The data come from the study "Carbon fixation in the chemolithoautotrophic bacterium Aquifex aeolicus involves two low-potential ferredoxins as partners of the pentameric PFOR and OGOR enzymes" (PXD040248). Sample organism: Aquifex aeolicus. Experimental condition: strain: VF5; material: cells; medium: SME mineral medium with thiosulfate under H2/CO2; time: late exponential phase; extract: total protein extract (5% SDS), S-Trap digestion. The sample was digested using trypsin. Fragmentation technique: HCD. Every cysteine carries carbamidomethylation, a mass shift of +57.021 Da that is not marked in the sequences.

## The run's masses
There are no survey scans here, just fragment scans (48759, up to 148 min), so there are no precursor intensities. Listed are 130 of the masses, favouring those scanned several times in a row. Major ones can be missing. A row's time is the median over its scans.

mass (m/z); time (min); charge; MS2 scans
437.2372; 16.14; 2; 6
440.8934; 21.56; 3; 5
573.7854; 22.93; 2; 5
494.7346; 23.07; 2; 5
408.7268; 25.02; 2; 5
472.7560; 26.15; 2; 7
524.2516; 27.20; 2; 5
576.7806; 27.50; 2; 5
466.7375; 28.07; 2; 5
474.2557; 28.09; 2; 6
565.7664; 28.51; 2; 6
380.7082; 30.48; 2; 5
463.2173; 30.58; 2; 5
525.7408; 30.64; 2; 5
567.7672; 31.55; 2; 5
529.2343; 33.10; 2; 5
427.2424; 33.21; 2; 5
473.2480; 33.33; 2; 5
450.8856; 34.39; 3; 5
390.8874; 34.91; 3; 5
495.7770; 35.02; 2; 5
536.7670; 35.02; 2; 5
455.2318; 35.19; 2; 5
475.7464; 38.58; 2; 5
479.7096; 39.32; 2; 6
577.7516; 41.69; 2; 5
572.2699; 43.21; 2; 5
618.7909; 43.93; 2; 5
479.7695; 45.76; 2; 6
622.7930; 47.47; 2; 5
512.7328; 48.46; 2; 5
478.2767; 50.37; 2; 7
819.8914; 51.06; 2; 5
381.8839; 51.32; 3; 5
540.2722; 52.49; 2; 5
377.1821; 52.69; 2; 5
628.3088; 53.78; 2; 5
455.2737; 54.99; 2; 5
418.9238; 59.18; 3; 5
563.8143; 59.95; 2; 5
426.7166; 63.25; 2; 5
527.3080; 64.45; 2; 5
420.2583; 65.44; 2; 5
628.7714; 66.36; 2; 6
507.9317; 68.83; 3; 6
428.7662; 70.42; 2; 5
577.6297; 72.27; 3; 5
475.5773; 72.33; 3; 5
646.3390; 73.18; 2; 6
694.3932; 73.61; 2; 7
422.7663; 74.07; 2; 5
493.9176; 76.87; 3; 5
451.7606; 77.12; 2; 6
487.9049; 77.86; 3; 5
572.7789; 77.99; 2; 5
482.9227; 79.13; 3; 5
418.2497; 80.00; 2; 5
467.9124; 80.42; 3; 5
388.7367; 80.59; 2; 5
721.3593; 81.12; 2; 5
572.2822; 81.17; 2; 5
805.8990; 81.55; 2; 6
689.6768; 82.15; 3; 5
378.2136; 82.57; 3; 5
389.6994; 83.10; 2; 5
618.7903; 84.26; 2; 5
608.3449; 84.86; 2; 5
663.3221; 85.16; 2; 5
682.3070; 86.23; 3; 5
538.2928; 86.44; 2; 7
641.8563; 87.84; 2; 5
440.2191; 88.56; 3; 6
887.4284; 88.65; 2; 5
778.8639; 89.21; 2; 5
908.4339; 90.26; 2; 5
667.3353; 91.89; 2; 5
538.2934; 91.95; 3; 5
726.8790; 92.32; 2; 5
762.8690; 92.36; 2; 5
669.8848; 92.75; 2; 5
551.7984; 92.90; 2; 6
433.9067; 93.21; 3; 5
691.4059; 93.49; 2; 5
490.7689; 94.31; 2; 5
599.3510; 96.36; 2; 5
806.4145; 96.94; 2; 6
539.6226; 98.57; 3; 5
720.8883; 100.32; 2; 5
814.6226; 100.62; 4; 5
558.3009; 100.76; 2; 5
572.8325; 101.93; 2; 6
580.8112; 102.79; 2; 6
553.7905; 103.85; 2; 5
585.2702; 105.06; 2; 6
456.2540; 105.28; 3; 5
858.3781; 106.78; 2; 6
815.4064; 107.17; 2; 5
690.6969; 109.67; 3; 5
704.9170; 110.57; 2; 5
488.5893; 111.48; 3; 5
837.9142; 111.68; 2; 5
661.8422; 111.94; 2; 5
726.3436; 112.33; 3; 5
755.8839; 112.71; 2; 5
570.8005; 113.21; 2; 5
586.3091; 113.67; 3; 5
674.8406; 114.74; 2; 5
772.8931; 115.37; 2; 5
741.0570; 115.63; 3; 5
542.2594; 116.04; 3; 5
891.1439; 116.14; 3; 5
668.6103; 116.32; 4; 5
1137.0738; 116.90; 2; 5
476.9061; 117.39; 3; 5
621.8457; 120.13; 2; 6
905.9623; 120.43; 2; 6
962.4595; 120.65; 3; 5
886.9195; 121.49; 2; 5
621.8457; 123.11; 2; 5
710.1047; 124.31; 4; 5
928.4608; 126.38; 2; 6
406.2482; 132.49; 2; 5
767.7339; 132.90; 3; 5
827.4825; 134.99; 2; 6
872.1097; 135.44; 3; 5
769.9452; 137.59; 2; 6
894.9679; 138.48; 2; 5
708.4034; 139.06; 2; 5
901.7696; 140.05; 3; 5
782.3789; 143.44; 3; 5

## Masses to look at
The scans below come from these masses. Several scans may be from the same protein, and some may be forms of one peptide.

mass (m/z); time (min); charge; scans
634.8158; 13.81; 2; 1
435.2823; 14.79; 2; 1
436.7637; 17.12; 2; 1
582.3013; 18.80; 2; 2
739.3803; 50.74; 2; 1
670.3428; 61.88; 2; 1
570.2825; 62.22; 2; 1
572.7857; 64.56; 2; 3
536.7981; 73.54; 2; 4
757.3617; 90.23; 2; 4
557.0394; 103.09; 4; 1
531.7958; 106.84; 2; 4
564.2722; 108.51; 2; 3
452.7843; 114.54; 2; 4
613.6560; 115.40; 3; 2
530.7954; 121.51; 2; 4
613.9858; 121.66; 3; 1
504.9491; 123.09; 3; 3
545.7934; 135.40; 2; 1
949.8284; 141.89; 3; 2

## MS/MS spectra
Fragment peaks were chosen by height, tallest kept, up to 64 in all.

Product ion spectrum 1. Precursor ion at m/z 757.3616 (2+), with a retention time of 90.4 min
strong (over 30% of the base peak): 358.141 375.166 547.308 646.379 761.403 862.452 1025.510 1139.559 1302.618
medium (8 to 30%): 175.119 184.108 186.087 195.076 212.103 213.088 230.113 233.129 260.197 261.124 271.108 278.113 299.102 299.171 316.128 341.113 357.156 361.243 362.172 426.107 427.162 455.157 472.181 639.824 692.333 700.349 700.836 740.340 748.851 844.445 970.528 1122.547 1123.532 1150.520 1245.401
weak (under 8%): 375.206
Top hit: NPYNYTDVGETLK - confident, 99%
Protein: Small ribosomal subunit protein bS1 (rpsA, O67462)
Peak identities: y2 +LK at 260.197, y3 +T at 361.243, y5 +GE at 547.308, y6 +V at 646.379, y7 +D at 761.403, y8 +T at 862.452, y9 +Y at 1025.510, y10 +N at 1139.559, y11 +Y at 1302.618, b2 +NP at 212.103, b3 +Y at 375.166, y8-H2O at 844.445, b2-NH3 at 195.076, b3-H2O at 357.156, b3-NH3 at 358.141, b4-NH3 at 472.181, a2 at 184.108, precursor-NH3++ at 748.851, PY-CO internal at 233.129, PY internal at 261.124, YN internal at 278.113

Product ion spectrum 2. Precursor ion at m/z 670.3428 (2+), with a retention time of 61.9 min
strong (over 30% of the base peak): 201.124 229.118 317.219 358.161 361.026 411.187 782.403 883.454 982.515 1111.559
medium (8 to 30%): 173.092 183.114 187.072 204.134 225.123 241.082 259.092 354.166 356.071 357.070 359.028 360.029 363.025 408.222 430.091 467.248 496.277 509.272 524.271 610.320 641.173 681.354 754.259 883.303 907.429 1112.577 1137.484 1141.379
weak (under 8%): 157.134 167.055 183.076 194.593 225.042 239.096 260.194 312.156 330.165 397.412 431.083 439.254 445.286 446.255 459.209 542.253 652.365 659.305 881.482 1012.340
Top hit: VEEVTTATTGGFK - confident, 99%
Protein: Small ribosomal subunit protein bS1 (rpsA, O67462)
Peak identities: y4 at 408.222, y5 +T at 509.272, y6 +T at 610.320, y7 +A at 681.354, y8 +T at 782.403, y9 +T at 883.454, y10 +V at 982.515, y11 +E at 1111.559, b2 +VE at 229.118, b3 +E at 358.161, a2 at 201.124, a3 at 330.165, TA internal at 173.092, EE-H2O internal at 241.082, EE internal at 259.092, EEVT internal at 459.209

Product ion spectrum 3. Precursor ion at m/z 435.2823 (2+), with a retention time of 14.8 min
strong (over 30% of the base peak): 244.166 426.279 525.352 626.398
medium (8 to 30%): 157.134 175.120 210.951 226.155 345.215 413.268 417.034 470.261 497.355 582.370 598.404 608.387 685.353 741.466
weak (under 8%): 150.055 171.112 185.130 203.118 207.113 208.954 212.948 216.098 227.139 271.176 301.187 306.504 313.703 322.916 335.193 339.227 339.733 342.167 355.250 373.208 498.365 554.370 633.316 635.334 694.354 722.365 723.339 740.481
Top hit: RVVAVTPK - probable, 90%
Protein: Small ribosomal subunit protein bS1 (rpsA, O67462)
Peak identities: y2 +PK at 244.166, y3 +T at 345.215, b3 +RVV at 355.250, b4 +A at 426.279, b5 +V at 525.352, b6 +T at 626.398, b6++ at 313.703, y2-H2O at 226.155, y2-NH3 at 227.139, b6-H2O at 608.387, a5 at 497.355, a6 at 598.404, VA internal at 171.112

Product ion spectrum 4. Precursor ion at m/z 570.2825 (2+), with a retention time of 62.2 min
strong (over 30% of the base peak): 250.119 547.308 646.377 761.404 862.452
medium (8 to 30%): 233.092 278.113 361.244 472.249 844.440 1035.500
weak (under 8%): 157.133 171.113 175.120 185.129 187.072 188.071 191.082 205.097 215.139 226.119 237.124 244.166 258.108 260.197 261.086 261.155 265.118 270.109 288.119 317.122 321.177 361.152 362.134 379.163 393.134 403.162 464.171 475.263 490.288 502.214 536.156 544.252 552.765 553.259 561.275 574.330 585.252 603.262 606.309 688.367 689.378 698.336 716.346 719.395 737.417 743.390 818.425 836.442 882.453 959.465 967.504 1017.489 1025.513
Against scan 1, the neutral mass is about 374.16 Da lighter. Shared peaks include scan 1's y2, y3, y5, y6, y7, y8 and y9.
Top hit: NYTDVGETLK - confident, 99%
Protein: Small ribosomal subunit protein bS1 (rpsA, O67462)
Peak identities: y2 +LK at 260.197, y3 +T at 361.244, y4 +E at 490.288, y5 +G at 547.308, y6 +V at 646.377, y7 +D at 761.404, y8 +T at 862.452, y9 +Y at 1025.513, b2 +NY at 278.113, b3 +T at 379.163, y7-H2O at 743.390, y8-H2O at 844.440, b2-NH3 at 261.086, b3-H2O at 361.152, b3-NH3 at 362.134, a2 at 250.119, precursor-H2O++ at 561.275, GE internal at 187.072, TL internal at 215.139, YT-CO internal at 237.124, YT internal at 265.118, GET-H2O internal at 270.109, GET internal at 288.119

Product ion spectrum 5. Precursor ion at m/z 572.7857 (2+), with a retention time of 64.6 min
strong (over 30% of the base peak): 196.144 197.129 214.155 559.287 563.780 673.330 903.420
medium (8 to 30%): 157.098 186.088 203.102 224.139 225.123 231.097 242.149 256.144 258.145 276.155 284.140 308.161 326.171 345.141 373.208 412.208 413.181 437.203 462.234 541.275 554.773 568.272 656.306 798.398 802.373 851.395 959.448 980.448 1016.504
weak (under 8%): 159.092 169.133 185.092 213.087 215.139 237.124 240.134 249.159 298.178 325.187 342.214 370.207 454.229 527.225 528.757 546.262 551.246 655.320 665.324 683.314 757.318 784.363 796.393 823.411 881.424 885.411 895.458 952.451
Top hit: QLTENPWEK - confident, 99%
Protein: Small ribosomal subunit protein bS1 (rpsA, O67462)
Peak identities: y2 +EK at 276.155, y3 +W at 462.234, y4 +P at 559.287, y5 +N at 673.330, y6 +E at 802.373, y7 +T at 903.420, y8 +L at 1016.504, b2 +QL at 242.149, y2-H2O at 258.145, y4-H2O at 541.275, y5-H2O at 655.320, y5-NH3 at 656.306, y6-H2O at 784.363, y7-H2O at 885.411, b2-H2O at 224.139, b2-NH3 at 225.123, b3-H2O at 325.187, b3-NH3 at 326.171, b4-H2O at 454.229, b5-H2O at 568.272, b6-H2O at 665.324, b8-H2O at 980.448, a2 at 214.155, precursor-H2O++ at 563.780, LT-H2O internal at 197.129, TE-CO internal at 203.102, TE-H2O internal at 213.087, LT internal at 215.139, TE internal at 231.097, PW-CO internal at 256.144, PW internal at 284.140, TEN internal at 345.141, PWE internal at 413.181, ENPW internal at 527.225, immonium W at 159.092

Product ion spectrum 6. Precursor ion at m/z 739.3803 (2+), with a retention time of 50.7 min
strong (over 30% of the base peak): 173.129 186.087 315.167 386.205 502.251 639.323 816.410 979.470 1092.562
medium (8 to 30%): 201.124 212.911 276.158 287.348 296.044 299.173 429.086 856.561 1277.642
Top hit: SINALYGEKPEEK - confident, 99%
Protein: Small ribosomal subunit protein bS1 (rpsA, O67462)
Peak identities: y2 +EK at 276.158, y4 +PE at 502.251, y7 +GEK at 816.410, y8 +Y at 979.470, y9 +L at 1092.562, y11 +NA at 1277.642, y11++ at 639.323, b2 +SI at 201.124, b3 +N at 315.167, b4 +A at 386.205, a2 at 173.129, NA internal at 186.087, INA internal at 299.173

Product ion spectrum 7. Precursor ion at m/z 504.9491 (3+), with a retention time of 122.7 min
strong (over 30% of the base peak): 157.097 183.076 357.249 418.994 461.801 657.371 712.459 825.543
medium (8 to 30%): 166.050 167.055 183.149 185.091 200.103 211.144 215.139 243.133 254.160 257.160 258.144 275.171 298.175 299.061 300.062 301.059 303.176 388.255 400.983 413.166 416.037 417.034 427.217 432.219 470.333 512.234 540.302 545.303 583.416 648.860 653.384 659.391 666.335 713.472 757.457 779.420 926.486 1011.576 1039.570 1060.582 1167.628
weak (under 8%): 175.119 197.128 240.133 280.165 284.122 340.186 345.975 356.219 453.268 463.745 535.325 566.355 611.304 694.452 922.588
Top hit: AQPRPWEIFLQK - probable, 90%
Protein: Small ribosomal subunit protein bS1 (rpsA, O67462)
Peak identities: y2 +QK at 275.171, y3 +L at 388.255, y4 +F at 535.325, y8 at 1060.582, y10++ +PR at 657.371, b2 +AQ at 200.103, y2-H2O at 257.160, y2-NH3 at 258.144, y10-NH3++ at 648.860, b2-NH3 at 183.076

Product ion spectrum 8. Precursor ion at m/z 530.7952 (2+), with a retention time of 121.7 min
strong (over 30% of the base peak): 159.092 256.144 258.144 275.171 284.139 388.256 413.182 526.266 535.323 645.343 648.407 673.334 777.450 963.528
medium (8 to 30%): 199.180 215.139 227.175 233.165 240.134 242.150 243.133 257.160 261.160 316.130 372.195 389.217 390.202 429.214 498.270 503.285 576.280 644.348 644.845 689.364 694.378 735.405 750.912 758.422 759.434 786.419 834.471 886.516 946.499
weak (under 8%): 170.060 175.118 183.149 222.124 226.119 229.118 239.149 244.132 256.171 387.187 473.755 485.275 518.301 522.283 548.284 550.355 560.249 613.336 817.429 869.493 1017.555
Relative to scan 7, this peptide measures about 452.25 Da lighter. Shared peaks include scan 7's y2, y3 and y4.
Top hit: PWEIFLQK - confident, 99%
Protein: Small ribosomal subunit protein bS1 (rpsA, O67462)
Peak identities: y2 +QK at 275.171, y3 +L at 388.256, y4 +F at 535.323, y5 +I at 648.407, y6 +E at 777.450, y7 +W at 963.528, b2 +PW at 284.139, b3 +E at 413.182, b4 +I at 526.266, b5 +F at 673.334, b6 +L at 786.419, y2-H2O at 257.160, y2-NH3 at 258.144, y4-NH3 at 518.301, y6-H2O at 759.434, y7-NH3 at 946.499, y7-NH3++ at 473.755, a2 at 256.144, a4 at 498.270, a5 at 645.343, a6 at 758.422, precursor-NH3++ at 522.283, EI-CO internal at 215.139, IF-CO internal at 233.165, LQ internal at 242.150, EI internal at 243.133, IF internal at 261.160, WE internal at 316.130, FLQ internal at 389.217, EIF internal at 390.202, WEI internal at 429.214, EIFL internal at 503.285, WEIF internal at 576.280, immonium W at 159.092

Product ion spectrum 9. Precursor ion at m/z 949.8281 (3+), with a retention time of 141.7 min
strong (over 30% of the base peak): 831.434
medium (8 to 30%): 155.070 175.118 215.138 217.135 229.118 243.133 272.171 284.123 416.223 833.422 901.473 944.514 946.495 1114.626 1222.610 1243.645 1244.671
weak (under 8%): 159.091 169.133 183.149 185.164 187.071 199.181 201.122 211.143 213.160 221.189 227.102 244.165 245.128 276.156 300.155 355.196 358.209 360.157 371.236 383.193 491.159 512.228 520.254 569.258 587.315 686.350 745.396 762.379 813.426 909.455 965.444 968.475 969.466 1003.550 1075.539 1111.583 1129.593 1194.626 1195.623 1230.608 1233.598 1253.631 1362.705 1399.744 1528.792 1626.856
Top hit: ELAPFGAFLEFPEGVEGLLPFSEVPR - confident, 99%
Protein: Small ribosomal subunit protein bS1 (rpsA, O67462)
Peak identities: y1 +R at 175.118, y2 +P at 272.171, y3 +V at 371.236, y5 +SE at 587.315, y7 +PF at 831.434, y7++ at 416.223, y8 +L at 944.514, y10 +GL at 1114.626, y11 +E at 1243.645, y13 +GV at 1399.744, y14 +E at 1528.792, y15++ +P at 813.426, b2 +EL at 243.133, b7 at 686.350, b8 +F at 833.422, b9 +L at 946.495, b10 +E at 1075.539, b11 +F at 1222.610, a2 at 215.138, LP-CO internal at 183.149, EG internal at 187.071, VE-CO internal at 201.122, LP internal at 211.143, PF-CO internal at 217.135, PE internal at 227.102, VE internal at 229.118, PF internal at 245.128, PEG internal at 284.123, EGL internal at 300.155, LPF internal at 358.209, PEGV internal at 383.193, PFGAF internal at 520.254, PEGVEG internal at 569.258

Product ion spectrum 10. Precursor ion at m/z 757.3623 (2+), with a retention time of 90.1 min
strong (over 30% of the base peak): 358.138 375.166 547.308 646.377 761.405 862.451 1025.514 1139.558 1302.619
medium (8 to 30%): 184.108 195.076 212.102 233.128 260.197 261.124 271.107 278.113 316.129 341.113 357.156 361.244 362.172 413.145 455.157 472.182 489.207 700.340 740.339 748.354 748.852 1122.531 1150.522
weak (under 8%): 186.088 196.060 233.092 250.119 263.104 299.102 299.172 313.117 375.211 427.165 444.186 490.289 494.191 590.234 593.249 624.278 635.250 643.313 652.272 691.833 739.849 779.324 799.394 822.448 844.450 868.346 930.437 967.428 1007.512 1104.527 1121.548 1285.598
The same precursor as scan 1 and at about the same time. Recurring here: scan 1's y3, y5, y6, y7, y8, y9, y10 and y11.
Top hit: NPYNYTDVGETLK - confident, 99%
Protein: Small ribosomal subunit protein bS1 (rpsA, O67462)
Peak identities: y2 +LK at 260.197, y3 +T at 361.244, y4 +E at 490.289, y5 +G at 547.308, y6 +V at 646.377, y7 +D at 761.405, y8 +T at 862.451, y9 +Y at 1025.514, y10 +N at 1139.558, y11 +Y at 1302.619, y12++ +P at 700.340, b2 +NP at 212.102, b3 +Y at 375.166, b4 +N at 489.207, b5 +Y at 652.272, b7 +TD at 868.346, y9-H2O at 1007.512, y10-H2O at 1121.548, y10-NH3 at 1122.531, y11-NH3 at 1285.598, y12-NH3++ at 691.833, b2-NH3 at 195.076, b3-H2O at 357.156, b3-NH3 at 358.138, b4-NH3 at 472.182, b5-NH3 at 635.250, a2 at 184.108, a5 at 624.278, precursor-H2O++ at 748.354, precursor-NH3++ at 748.852, PY-CO internal at 233.128, YN-CO internal at 250.119, PY internal at 261.124, YN internal at 278.113, NYTD internal at 494.191

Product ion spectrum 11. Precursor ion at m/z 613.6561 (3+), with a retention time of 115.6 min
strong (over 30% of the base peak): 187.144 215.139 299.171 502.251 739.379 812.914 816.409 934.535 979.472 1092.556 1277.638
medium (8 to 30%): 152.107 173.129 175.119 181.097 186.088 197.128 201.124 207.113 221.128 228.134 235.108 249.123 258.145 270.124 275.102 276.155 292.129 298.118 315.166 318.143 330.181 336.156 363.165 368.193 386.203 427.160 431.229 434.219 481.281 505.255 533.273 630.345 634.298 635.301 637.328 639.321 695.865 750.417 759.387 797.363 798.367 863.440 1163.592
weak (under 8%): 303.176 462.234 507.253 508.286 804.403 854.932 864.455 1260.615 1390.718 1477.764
Against scan 6, this peptide measures about 361.20 Da heavier. The peaks in common include scan 6's y2, y4, y7, y8, y9, y11 and y11++.
Top hit: ITFSINALYGEKPEEK - confident, 99%
Protein: Small ribosomal subunit protein bS1 (rpsA, O67462)
Peak identities: y2 +EK at 276.155, y4 +PE at 502.251, y5 +K at 630.345, y6 +E at 759.387, y7 +G at 816.409, y8 +Y at 979.472, y9 +L at 1092.556, y10 +A at 1163.592, y11 +N at 1277.638, y11++ at 639.321, y12 +I at 1390.718, y12++ at 695.865, y13 +S at 1477.764, y13++ at 739.379, y14++ +F at 812.914, y15++ +T at 863.440, b2 +IT at 215.139, y2-H2O at 258.145, y11-NH3 at 1260.615, y14-NH3++ at 804.403, y15-NH3++ at 854.932, b2-H2O at 197.128, b4-H2O at 431.229, a2 at 187.144, SI-CO internal at 173.129, NA internal at 186.088, SI internal at 201.124, FS-CO internal at 207.113, TF-CO internal at 221.128, IN internal at 228.134, FS internal at 235.108, TF internal at 249.123, INA internal at 299.171, SIN internal at 315.166, TFS-H2O internal at 318.143, TFS internal at 336.156, SINA internal at 386.203, FSIN internal at 462.234
Probably co-isolated: YQALLEGYLR [z=2] - y1 at 175.119, b2 at 292.129, b3 at 363.165, y4 at 508.286, y5 at 637.328, y6 at 750.417, y8 at 934.535

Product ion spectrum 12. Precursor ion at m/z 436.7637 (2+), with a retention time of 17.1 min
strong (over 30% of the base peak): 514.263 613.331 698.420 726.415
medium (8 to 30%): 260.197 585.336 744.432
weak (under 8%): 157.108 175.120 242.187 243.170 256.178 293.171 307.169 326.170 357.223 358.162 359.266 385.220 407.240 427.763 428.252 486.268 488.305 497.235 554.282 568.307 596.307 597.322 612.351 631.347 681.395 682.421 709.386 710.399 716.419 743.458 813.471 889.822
Top hit: RVEEVLK - confident, 99%
Protein: Small ribosomal subunit protein bS1 (rpsA, O67462)
Peak identities: y2 +LK at 260.197, y3 +V at 359.266, y4 +E at 488.305, y6 +VE at 716.419, b2 +RV at 256.178, b3 +E at 385.220, b4 +E at 514.263, b5 +V at 613.331, b5++ at 307.169, b6 +L at 726.415, y2-H2O at 242.187, y2-NH3 at 243.170, b4-NH3 at 497.235, b5-NH3 at 596.307, b6-NH3 at 709.386, a3 at 357.223, a4 at 486.268, a5 at 585.336, a6 at 698.420, precursor-H2O++ at 427.763, precursor-NH3++ at 428.252, VEE internal at 358.162

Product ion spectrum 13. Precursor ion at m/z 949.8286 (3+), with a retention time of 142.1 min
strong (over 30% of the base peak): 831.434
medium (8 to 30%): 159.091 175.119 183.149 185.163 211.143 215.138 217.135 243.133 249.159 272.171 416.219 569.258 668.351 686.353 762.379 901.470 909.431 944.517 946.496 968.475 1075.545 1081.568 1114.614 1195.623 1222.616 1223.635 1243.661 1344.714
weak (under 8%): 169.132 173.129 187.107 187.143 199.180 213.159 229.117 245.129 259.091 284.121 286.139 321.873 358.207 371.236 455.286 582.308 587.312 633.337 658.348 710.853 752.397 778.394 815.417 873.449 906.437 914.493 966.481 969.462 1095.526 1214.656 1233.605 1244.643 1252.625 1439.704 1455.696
Same precursor as scan 9 and at about the same time. The peaks in common include that scan's y2, y3, y5, y7, y7++, y8, y10 and y11.
Top hit: ELAPFGAFLEFPEGVEGLLPFSEVPR - confident, 99%
Protein: Small ribosomal subunit protein bS1 (rpsA, O67462)
Peak identities: y1 +R at 175.119, y2 +P at 272.171, y3 +V at 371.236, y5 +SE at 587.312, y7 +PF at 831.434, y7++ at 416.219, y8 +L at 944.517, y10 +GL at 1114.614, y11 +E at 1243.661, y19++ at 1081.568, b2 +EL at 243.133, b7 at 686.353, b9 +FL at 946.496, b10 +E at 1075.545, b11 +F at 1222.616, b8-H2O at 815.417, a2 at 215.138, LP-CO internal at 183.149, LP internal at 211.143, PF-CO internal at 217.135, VE internal at 229.117, PF internal at 245.129, PEG internal at 284.121, EGV internal at 286.139, PEGVEG internal at 569.258, PFGAFL internal at 633.337

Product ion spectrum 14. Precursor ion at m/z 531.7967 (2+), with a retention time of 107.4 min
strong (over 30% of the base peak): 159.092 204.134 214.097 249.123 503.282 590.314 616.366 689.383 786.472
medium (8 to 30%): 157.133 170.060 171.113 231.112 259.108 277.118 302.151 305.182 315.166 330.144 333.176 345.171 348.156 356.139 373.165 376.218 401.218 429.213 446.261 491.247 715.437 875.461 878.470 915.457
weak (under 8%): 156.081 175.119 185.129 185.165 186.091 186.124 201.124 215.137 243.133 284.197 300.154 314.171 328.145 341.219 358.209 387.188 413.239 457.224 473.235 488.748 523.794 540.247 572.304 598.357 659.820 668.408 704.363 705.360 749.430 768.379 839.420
Top hit: EFAVLGLEGK - confident, 99%
Protein: Small ribosomal subunit protein bS1 (rpsA, O67462)
Peak identities: y2 +GK at 204.134, y3 +E at 333.176, y4 +L at 446.261, y5 +G at 503.282, y6 +L at 616.366, y7 +V at 715.437, y8 +A at 786.472, b2 +EF at 277.118, b3 +A at 348.156, y2-H2O at 186.124, y3-H2O at 315.166, y6-H2O at 598.357, b2-H2O at 259.108, b3-H2O at 330.144, b4-H2O at 429.213, a2 at 249.123, AV internal at 171.113, LE-CO internal at 215.137, LE internal at 243.133, AVL internal at 284.197, GLE internal at 300.154, AVLG internal at 341.219, LGLE internal at 413.239
Probably co-isolated: WWVVDATGK [z=2] - y3 at 305.182, b2 at 373.165, y4 at 376.218, y5 at 491.247, y6 at 590.314, y7 at 689.383, y8 at 875.461

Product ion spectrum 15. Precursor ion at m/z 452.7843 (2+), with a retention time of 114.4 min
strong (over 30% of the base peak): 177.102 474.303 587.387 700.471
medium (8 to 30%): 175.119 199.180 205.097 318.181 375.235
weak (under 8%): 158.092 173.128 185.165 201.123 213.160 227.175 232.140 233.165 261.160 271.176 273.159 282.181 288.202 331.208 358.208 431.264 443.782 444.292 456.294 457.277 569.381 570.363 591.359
Top hit: GFIIVSLR - confident, 99%
Protein: Small ribosomal subunit protein bS1 (rpsA, O67462)
Peak identities: y1 +R at 175.119, y2 +L at 288.202, y3 +S at 375.235, y4 +V at 474.303, y5 +I at 587.387, y6 +I at 700.471, b2 +GF at 205.097, b3 +I at 318.181, b4 +I at 431.264, y1-NH3 at 158.092, y2-NH3 at 271.176, y3-NH3 at 358.208, y4-H2O at 456.294, y4-NH3 at 457.277, y5-H2O at 569.381, y5-NH3 at 570.363, a2 at 177.102, precursor-H2O++ at 443.782, SL-CO internal at 173.128, IV-CO internal at 185.165, II-CO internal at 199.180, SL internal at 201.123, IV internal at 213.160, II internal at 227.175, FI-CO internal at 233.165, FI internal at 261.160

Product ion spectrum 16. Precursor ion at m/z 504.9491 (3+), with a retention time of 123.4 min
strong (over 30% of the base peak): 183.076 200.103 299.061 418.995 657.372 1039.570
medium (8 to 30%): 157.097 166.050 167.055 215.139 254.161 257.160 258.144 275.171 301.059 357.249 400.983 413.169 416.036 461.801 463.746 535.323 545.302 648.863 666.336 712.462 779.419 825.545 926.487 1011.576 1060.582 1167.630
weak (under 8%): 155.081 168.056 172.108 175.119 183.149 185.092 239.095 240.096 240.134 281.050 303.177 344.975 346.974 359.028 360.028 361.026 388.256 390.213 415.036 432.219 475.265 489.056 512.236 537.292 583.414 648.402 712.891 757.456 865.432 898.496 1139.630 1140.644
The same precursor as scan 7. The peaks in common include scan 7's b2, y2, y3, y4, y8 and y10++.
Top hit: AQPRPWEIFLQK - confident, 99%
Protein: Small ribosomal subunit protein bS1 (rpsA, O67462)
Peak identities: y2 +QK at 275.171, y3 +L at 388.256, y4 +F at 535.323, y5 +I at 648.402, y8 +PWE at 1060.582, y10++ +PR at 657.372, b2 +AQ at 200.103, b7 at 865.432, y2-H2O at 257.160, y2-NH3 at 258.144, y10-NH3++ at 648.863, y11-NH3++ at 712.891, b2-NH3 at 183.076, a2 at 172.108, PRPW internal at 537.292, PRPWE internal at 666.336, PRPWEI internal at 779.419

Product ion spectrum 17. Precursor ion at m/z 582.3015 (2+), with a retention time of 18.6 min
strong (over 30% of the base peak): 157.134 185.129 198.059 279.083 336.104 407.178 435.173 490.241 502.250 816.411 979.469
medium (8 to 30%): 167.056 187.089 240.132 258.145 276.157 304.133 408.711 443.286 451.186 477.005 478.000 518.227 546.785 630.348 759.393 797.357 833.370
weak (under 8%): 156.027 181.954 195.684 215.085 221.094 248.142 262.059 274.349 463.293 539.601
Against scan 6, the neutral mass is about 314.16 Da lighter. Recurring here: scan 6's y2, y4, y7 and y8.
Top hit: ALYGEKPEEK - confident, 99%
Protein: Small ribosomal subunit protein bS1 (rpsA, O67462)
Peak identities: y2 +EK at 276.157, y4 +PE at 502.250, y5 +K at 630.348, y7 +GE at 816.411, y7++ at 408.711, y8 +Y at 979.469, y8++ at 490.241, y9++ +L at 546.785, b2 +AL at 185.129, b7 at 759.393, y2-H2O at 258.145, a2 at 157.134, YG internal at 221.094

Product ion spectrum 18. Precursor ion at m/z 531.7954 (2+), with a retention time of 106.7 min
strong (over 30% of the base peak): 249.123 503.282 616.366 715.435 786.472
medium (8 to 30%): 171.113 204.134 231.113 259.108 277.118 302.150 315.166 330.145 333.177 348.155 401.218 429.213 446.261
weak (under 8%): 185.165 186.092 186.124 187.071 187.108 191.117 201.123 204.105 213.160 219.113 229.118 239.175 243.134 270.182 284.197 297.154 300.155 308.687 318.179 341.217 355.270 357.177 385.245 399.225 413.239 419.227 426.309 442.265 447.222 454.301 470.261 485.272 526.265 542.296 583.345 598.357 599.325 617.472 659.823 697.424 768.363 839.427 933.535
The same precursor as scan 14. Recurring here: scan 14's b3, y2, y3, y4, y5, y6, y7 and y8.
Top hit: EFAVLGLEGK - confident, 99%
Protein: Small ribosomal subunit protein bS1 (rpsA, O67462)
Peak identities: y2 +GK at 204.134, y3 +E at 333.177, y4 +L at 446.261, y5 +G at 503.282, y6 +L at 616.366, y6++ at 308.687, y7 +V at 715.435, y8 +A at 786.472, y9 +F at 933.535, b2 +EF at 277.118, b3 +A at 348.155, b4 +V at 447.222, y2-H2O at 186.124, y2-NH3 at 187.108, y3-H2O at 315.166, y5-H2O at 485.272, y6-H2O at 598.357, y7-H2O at 697.424, b2-H2O at 259.108, b3-H2O at 330.145, b4-H2O at 429.213, b5-H2O at 542.296, a2 at 249.123, a4 at 419.227, AV internal at 171.113, VL-CO internal at 185.165, EG internal at 187.071, FA-CO internal at 191.117, VL internal at 213.160, FA internal at 219.113, LE internal at 243.134, VLG internal at 270.182, AVL internal at 284.197, GLE internal at 300.155, FAV internal at 318.179, AVLG internal at 341.217, GLEG internal at 357.177, LGLE internal at 413.239

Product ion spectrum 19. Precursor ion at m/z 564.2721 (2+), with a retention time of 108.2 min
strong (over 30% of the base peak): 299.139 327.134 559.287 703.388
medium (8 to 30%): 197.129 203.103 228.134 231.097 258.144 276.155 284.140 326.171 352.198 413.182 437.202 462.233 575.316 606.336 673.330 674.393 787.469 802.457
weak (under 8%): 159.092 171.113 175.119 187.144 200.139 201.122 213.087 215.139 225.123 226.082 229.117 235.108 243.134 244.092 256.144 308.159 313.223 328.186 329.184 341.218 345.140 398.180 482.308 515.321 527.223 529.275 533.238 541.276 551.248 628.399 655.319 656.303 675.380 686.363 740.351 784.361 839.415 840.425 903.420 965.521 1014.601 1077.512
Against scan 5, this peptide measures about 17.03 Da lighter. Recurring here: that scan's y2, y3, y4, y5 and y7. Moved by the same mass: that scan's b2 to 225.123.
Top hit: [Gln->pyro-Glu]-QLTENPWEK - confident, 99%
Protein: Small ribosomal subunit protein bS1 (rpsA, O67462)
Peak identities: y2 +EK at 276.155, y3 +W at 462.233, y4 +P at 559.287, y5 +N at 673.330, y7 +TE at 903.420, b2 +[Gln->pyro-Glu]-QL at 225.123, b3 +T at 326.171, y2-H2O at 258.144, y4-H2O at 541.276, y5-H2O at 655.319, y5-NH3 at 656.303, y6-H2O at 784.361, b3-H2O at 308.159, b4-H2O at 437.202, b5-H2O at 551.248, a2 at 197.129, TEN internal at 345.140, NPW internal at 398.180, PWE internal at 413.182, ENPW internal at 527.223, immonium W at 159.092
Probably co-isolated: YYVPGGFGIR [z=2] - y1 at 175.119, b2 at 327.134, y6 at 606.336, y7 at 703.388, y8 at 802.457, y9 at 965.521

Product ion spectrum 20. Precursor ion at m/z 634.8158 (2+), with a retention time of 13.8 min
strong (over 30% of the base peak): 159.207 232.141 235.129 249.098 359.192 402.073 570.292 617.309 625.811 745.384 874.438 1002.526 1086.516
Top hit: EHKEGDVIEGR - confident, 99%
Protein: Small ribosomal subunit protein bS1 (rpsA, O67462)
Peak identities: y2 +GR at 232.141, y7 at 745.384, y8 +E at 874.438, y9 +K at 1002.526, y10++ +H at 570.292, b2-H2O at 249.098, precursor-H2O++ at 625.811

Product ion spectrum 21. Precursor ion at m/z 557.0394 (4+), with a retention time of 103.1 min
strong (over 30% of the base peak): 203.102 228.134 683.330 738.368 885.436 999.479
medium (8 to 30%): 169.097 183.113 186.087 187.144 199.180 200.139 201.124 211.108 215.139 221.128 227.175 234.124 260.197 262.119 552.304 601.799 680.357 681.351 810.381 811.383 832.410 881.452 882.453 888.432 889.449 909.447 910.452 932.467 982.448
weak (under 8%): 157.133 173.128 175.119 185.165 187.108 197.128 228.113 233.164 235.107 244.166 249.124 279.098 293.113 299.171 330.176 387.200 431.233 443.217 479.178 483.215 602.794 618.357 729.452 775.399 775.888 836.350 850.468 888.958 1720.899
Relative to scan 11, the neutral mass is about 386.18 Da heavier. Recurring here: that scan's b2. Moved by the same mass, divided by the ion's charge: scan 11's y4 to 888.432 (y7 here), y11++ to 832.410 (y14++ here), y12++ to 888.958 (y15++ here), y13++ to 932.467 (y16++ here).
Top hit: ITFSINALYGEKPEEKEEK - confident, 99%
Protein: Small ribosomal subunit protein bS1 (rpsA, O67462)
Peak identities: y3++ +EEK at 203.102, y7 at 888.432, y10++ +GEK at 601.799, y11++ +Y at 683.330, y13++ +AL at 775.399, y14++ +N at 832.410, y15++ +I at 888.958, y16++ +S at 932.467, b2 +IT at 215.139, b2-H2O at 197.128, b4-H2O at 431.233, a2 at 187.144, INA internal at 299.171
Probably co-isolated: LNFGEYEIK [z=2] - b2 at 228.134, y2 at 260.197, y4 at 552.304, y6 at 738.368, y7 at 885.436, y8 at 999.479

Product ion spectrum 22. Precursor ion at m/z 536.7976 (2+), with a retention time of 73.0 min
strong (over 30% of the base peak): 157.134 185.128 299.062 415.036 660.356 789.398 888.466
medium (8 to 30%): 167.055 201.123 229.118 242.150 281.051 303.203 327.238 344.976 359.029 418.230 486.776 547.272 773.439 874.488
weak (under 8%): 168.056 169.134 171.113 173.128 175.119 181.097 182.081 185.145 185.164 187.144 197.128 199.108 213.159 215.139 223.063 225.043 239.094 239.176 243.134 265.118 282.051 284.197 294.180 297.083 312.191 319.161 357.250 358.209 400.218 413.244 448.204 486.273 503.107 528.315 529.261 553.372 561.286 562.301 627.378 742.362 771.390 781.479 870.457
Top hit: AIVELEDGVK - confident, 99%
Protein: Small ribosomal subunit protein bS1 (rpsA, O67462)
Peak identities: y3 +GVK at 303.203, y4 +D at 418.230, y5 +E at 547.272, y6 +L at 660.356, y7 +E at 789.398, y8 +V at 888.466, b2 +AI at 185.128, b3 +V at 284.197, b4 +E at 413.244, y4-H2O at 400.218, y5-H2O at 529.261, y7-H2O at 771.390, y8-H2O at 870.457, a2 at 157.134, IV-CO internal at 185.164, VE-CO internal at 201.123, IV internal at 213.159, EL-CO internal at 215.139, VE internal at 229.118, EL internal at 243.134
Probably co-isolated: VPTIVIEGDK [z=2] - b2 at 197.128, y3 at 319.161, y4 at 448.204, y5 at 561.286, y7 at 773.439, y8 at 874.488

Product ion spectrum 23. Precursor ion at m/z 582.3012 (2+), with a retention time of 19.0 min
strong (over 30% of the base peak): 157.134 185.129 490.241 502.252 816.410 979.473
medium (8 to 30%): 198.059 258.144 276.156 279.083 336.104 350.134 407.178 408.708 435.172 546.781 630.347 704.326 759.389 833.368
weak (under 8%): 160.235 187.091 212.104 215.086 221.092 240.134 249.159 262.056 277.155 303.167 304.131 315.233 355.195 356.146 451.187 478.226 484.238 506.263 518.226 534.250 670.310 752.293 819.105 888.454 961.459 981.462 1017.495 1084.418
The same precursor as scan 17 and at about the same time. The peaks in common include that scan's y2, y4, y5, y7, y7++, y8, y8++ and y9++.
Top hit: ALYGEKPEEK - confident, 99%
Protein: Small ribosomal subunit protein bS1 (rpsA, O67462)
Peak identities: y2 +EK at 276.156, y4 +PE at 502.252, y5 +K at 630.347, y7 +GE at 816.410, y7++ at 408.708, y8 +Y at 979.473, y8++ at 490.241, y9++ +L at 546.781, b2 +AL at 185.129, b5 +YGE at 534.250, b8 +KPE at 888.454, b9 +E at 1017.495, y2-H2O at 258.144, y4-H2O at 484.238, y8-H2O at 961.459, a2 at 157.134, a5 at 506.263, YG internal at 221.092, LY-CO internal at 249.159, LY internal at 277.155, YGE internal at 350.134, PEE internal at 356.146, YGEK internal at 478.226

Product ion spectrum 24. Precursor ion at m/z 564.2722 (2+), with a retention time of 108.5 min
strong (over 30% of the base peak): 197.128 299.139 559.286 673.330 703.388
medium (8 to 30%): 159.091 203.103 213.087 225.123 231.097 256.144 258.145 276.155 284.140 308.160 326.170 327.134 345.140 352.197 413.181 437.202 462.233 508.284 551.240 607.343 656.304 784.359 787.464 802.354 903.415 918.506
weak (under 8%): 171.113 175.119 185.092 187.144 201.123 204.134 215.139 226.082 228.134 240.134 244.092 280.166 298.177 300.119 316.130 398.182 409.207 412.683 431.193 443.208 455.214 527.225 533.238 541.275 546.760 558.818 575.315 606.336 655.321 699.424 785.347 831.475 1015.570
Same precursor as scan 19 and at about the same time. Shared peaks include that scan's b2, b3, y2, y3, y4, y5 and y7.
Top hit: [Gln->pyro-Glu]-QLTENPWEK - confident, 99%
Protein: Small ribosomal subunit protein bS1 (rpsA, O67462)
Peak identities: y2 +EK at 276.155, y3 +W at 462.233, y4 +P at 559.286, y5 +N at 673.330, y7 +TE at 903.415, b2 +[Gln->pyro-Glu]-QL at 225.123, b3 +T at 326.170, b4 +E at 455.214, y2-H2O at 258.145, y4-H2O at 541.275, y5-H2O at 655.321, y5-NH3 at 656.304, y6-H2O at 784.359, y6-NH3 at 785.347, y7-H2O++ at 443.208, b3-H2O at 308.160, b4-H2O at 437.202, b5-H2O at 551.240, a2 at 197.128, a3 at 298.177, LT-CO internal at 187.144, TE-CO internal at 203.103, TE-H2O internal at 213.087, LT internal at 215.139, EN-H2O internal at 226.082, TE internal at 231.097, EN internal at 244.092, PW-CO internal at 256.144, PW internal at 284.140, WE internal at 316.130, TEN internal at 345.140, NPW internal at 398.182, PWE internal at 413.181, ENPW internal at 527.225, immonium W at 159.091

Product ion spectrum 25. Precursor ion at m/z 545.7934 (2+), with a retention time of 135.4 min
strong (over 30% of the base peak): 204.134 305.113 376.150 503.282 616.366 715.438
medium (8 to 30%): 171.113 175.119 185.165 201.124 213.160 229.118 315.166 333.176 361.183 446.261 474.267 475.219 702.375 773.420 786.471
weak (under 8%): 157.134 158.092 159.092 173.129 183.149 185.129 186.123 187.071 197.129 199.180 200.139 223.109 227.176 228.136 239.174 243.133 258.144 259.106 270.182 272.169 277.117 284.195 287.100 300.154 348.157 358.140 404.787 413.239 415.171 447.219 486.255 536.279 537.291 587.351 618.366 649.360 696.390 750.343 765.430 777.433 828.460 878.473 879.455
Against scan 14, the neutral mass is about 27.99 Da heavier. Recurring here: that scan's y2, y3, y4, y5, y6, y7 and y8. Moved by the same mass: scan 14's b2 to 305.113, b3 to 376.150.
Top hit: [Formyl]-EFAVLGLEGK - probable, 90%
Protein: Small ribosomal subunit protein bS1 (rpsA, O67462)
Peak identities: y2 +GK at 204.134, y3 +E at 333.176, y4 +L at 446.261, y5 +G at 503.282, y6 +L at 616.366, y7 +V at 715.438, y8 +A at 786.471, b2 +[Formyl]-EF at 305.113, b3 +A at 376.150, b4 +V at 475.219, y2-H2O at 186.123, y3-H2O at 315.166, y5-NH3 at 486.255, b2-H2O at 287.100, b3-H2O at 358.140, a2 at 277.117, a3 at 348.157, AV internal at 171.113, VL-CO internal at 185.165, EG internal at 187.071, VL internal at 213.160, LE internal at 243.133, VLG internal at 270.182, AVL internal at 284.195, GLE internal at 300.154, LGLE internal at 413.239

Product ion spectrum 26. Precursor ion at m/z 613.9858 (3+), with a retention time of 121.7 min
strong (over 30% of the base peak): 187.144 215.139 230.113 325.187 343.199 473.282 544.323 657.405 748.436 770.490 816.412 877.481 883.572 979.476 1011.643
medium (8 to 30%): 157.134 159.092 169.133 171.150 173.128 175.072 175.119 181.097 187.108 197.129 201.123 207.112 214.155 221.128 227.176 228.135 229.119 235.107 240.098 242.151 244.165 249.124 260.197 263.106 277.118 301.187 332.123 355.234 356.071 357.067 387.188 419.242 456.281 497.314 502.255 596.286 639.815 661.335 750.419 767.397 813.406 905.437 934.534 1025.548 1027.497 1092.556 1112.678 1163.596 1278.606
Compared with scan 11, this peptide measures about 0.99 Da heavier. Recurring here: that scan's b2, y4, y7, y8, y9 and y10. Moved by the same mass, divided by the ion's charge: that scan's y11++ to 639.815, y14++ to 813.406.
Top hit: ITFSIN[Deamidated]ALYGEKPEEK - probable, 90%
Protein: Small ribosomal subunit protein bS1 (rpsA, O67462)
Peak identities: y4 at 502.255, y7 +GEK at 816.412, y8 +Y at 979.476, y9 +L at 1092.556, y10 +A at 1163.596, y11++ +N[Deamidated] at 639.815, y14++ +FSI at 813.406, b2 +IT at 215.139, y3-H2O at 387.188, b2-H2O at 197.129, b12-NH3++ at 661.335, a2 at 187.144

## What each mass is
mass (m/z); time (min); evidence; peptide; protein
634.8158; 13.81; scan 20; EHKEGDVIEGR; rpsA
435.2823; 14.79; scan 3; RVVAVTPK; rpsA
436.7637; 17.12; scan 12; RVEEVLK; rpsA
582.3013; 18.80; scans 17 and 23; ALYGEKPEEK; rpsA
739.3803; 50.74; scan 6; SINALYGEKPEEK; rpsA
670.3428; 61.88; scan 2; VEEVTTATTGGFK; rpsA
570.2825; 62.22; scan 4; NYTDVGETLK; rpsA
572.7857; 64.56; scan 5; QLTENPWEK; rpsA
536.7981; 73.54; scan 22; AIVELEDGVK; rpsA
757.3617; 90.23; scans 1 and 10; NPYNYTDVGETLK; rpsA
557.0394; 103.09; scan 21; ITFSINALYGEKPEEKEEK; rpsA
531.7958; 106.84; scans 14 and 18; EFAVLGLEGK; rpsA
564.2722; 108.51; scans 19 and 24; [Gln->pyro-Glu]-QLTENPWEK; rpsA
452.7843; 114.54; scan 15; GFIIVSLR; rpsA
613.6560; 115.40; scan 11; ITFSINALYGEKPEEK; rpsA
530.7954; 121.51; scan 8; PWEIFLQK; rpsA
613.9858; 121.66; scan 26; ITFSIN[Deamidated]ALYGEKPEEK; rpsA
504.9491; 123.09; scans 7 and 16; AQPRPWEIFLQK; rpsA
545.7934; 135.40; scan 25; [Formyl]-EFAVLGLEGK; rpsA
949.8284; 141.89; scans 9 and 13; ELAPFGAFLEFPEGVEGLLPFSEVPR; rpsA

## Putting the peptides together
- Scans 1, 2, 3, 4, 5, 6, 7, 8, 9, 10, 11, 12, 13, 14, 15, 16, 17, 18, 19, 20, 21, 22, 23, 24, 25 and 26: 17 peptides of Small ribosomal subunit protein bS1 (rpsA, O67462). These scans cover residues 222-234, 245-252, 265-282, 336-347, 366-375, 390-396, 402-411, 419-427, 444-469 and 493-524 of its 535 residues.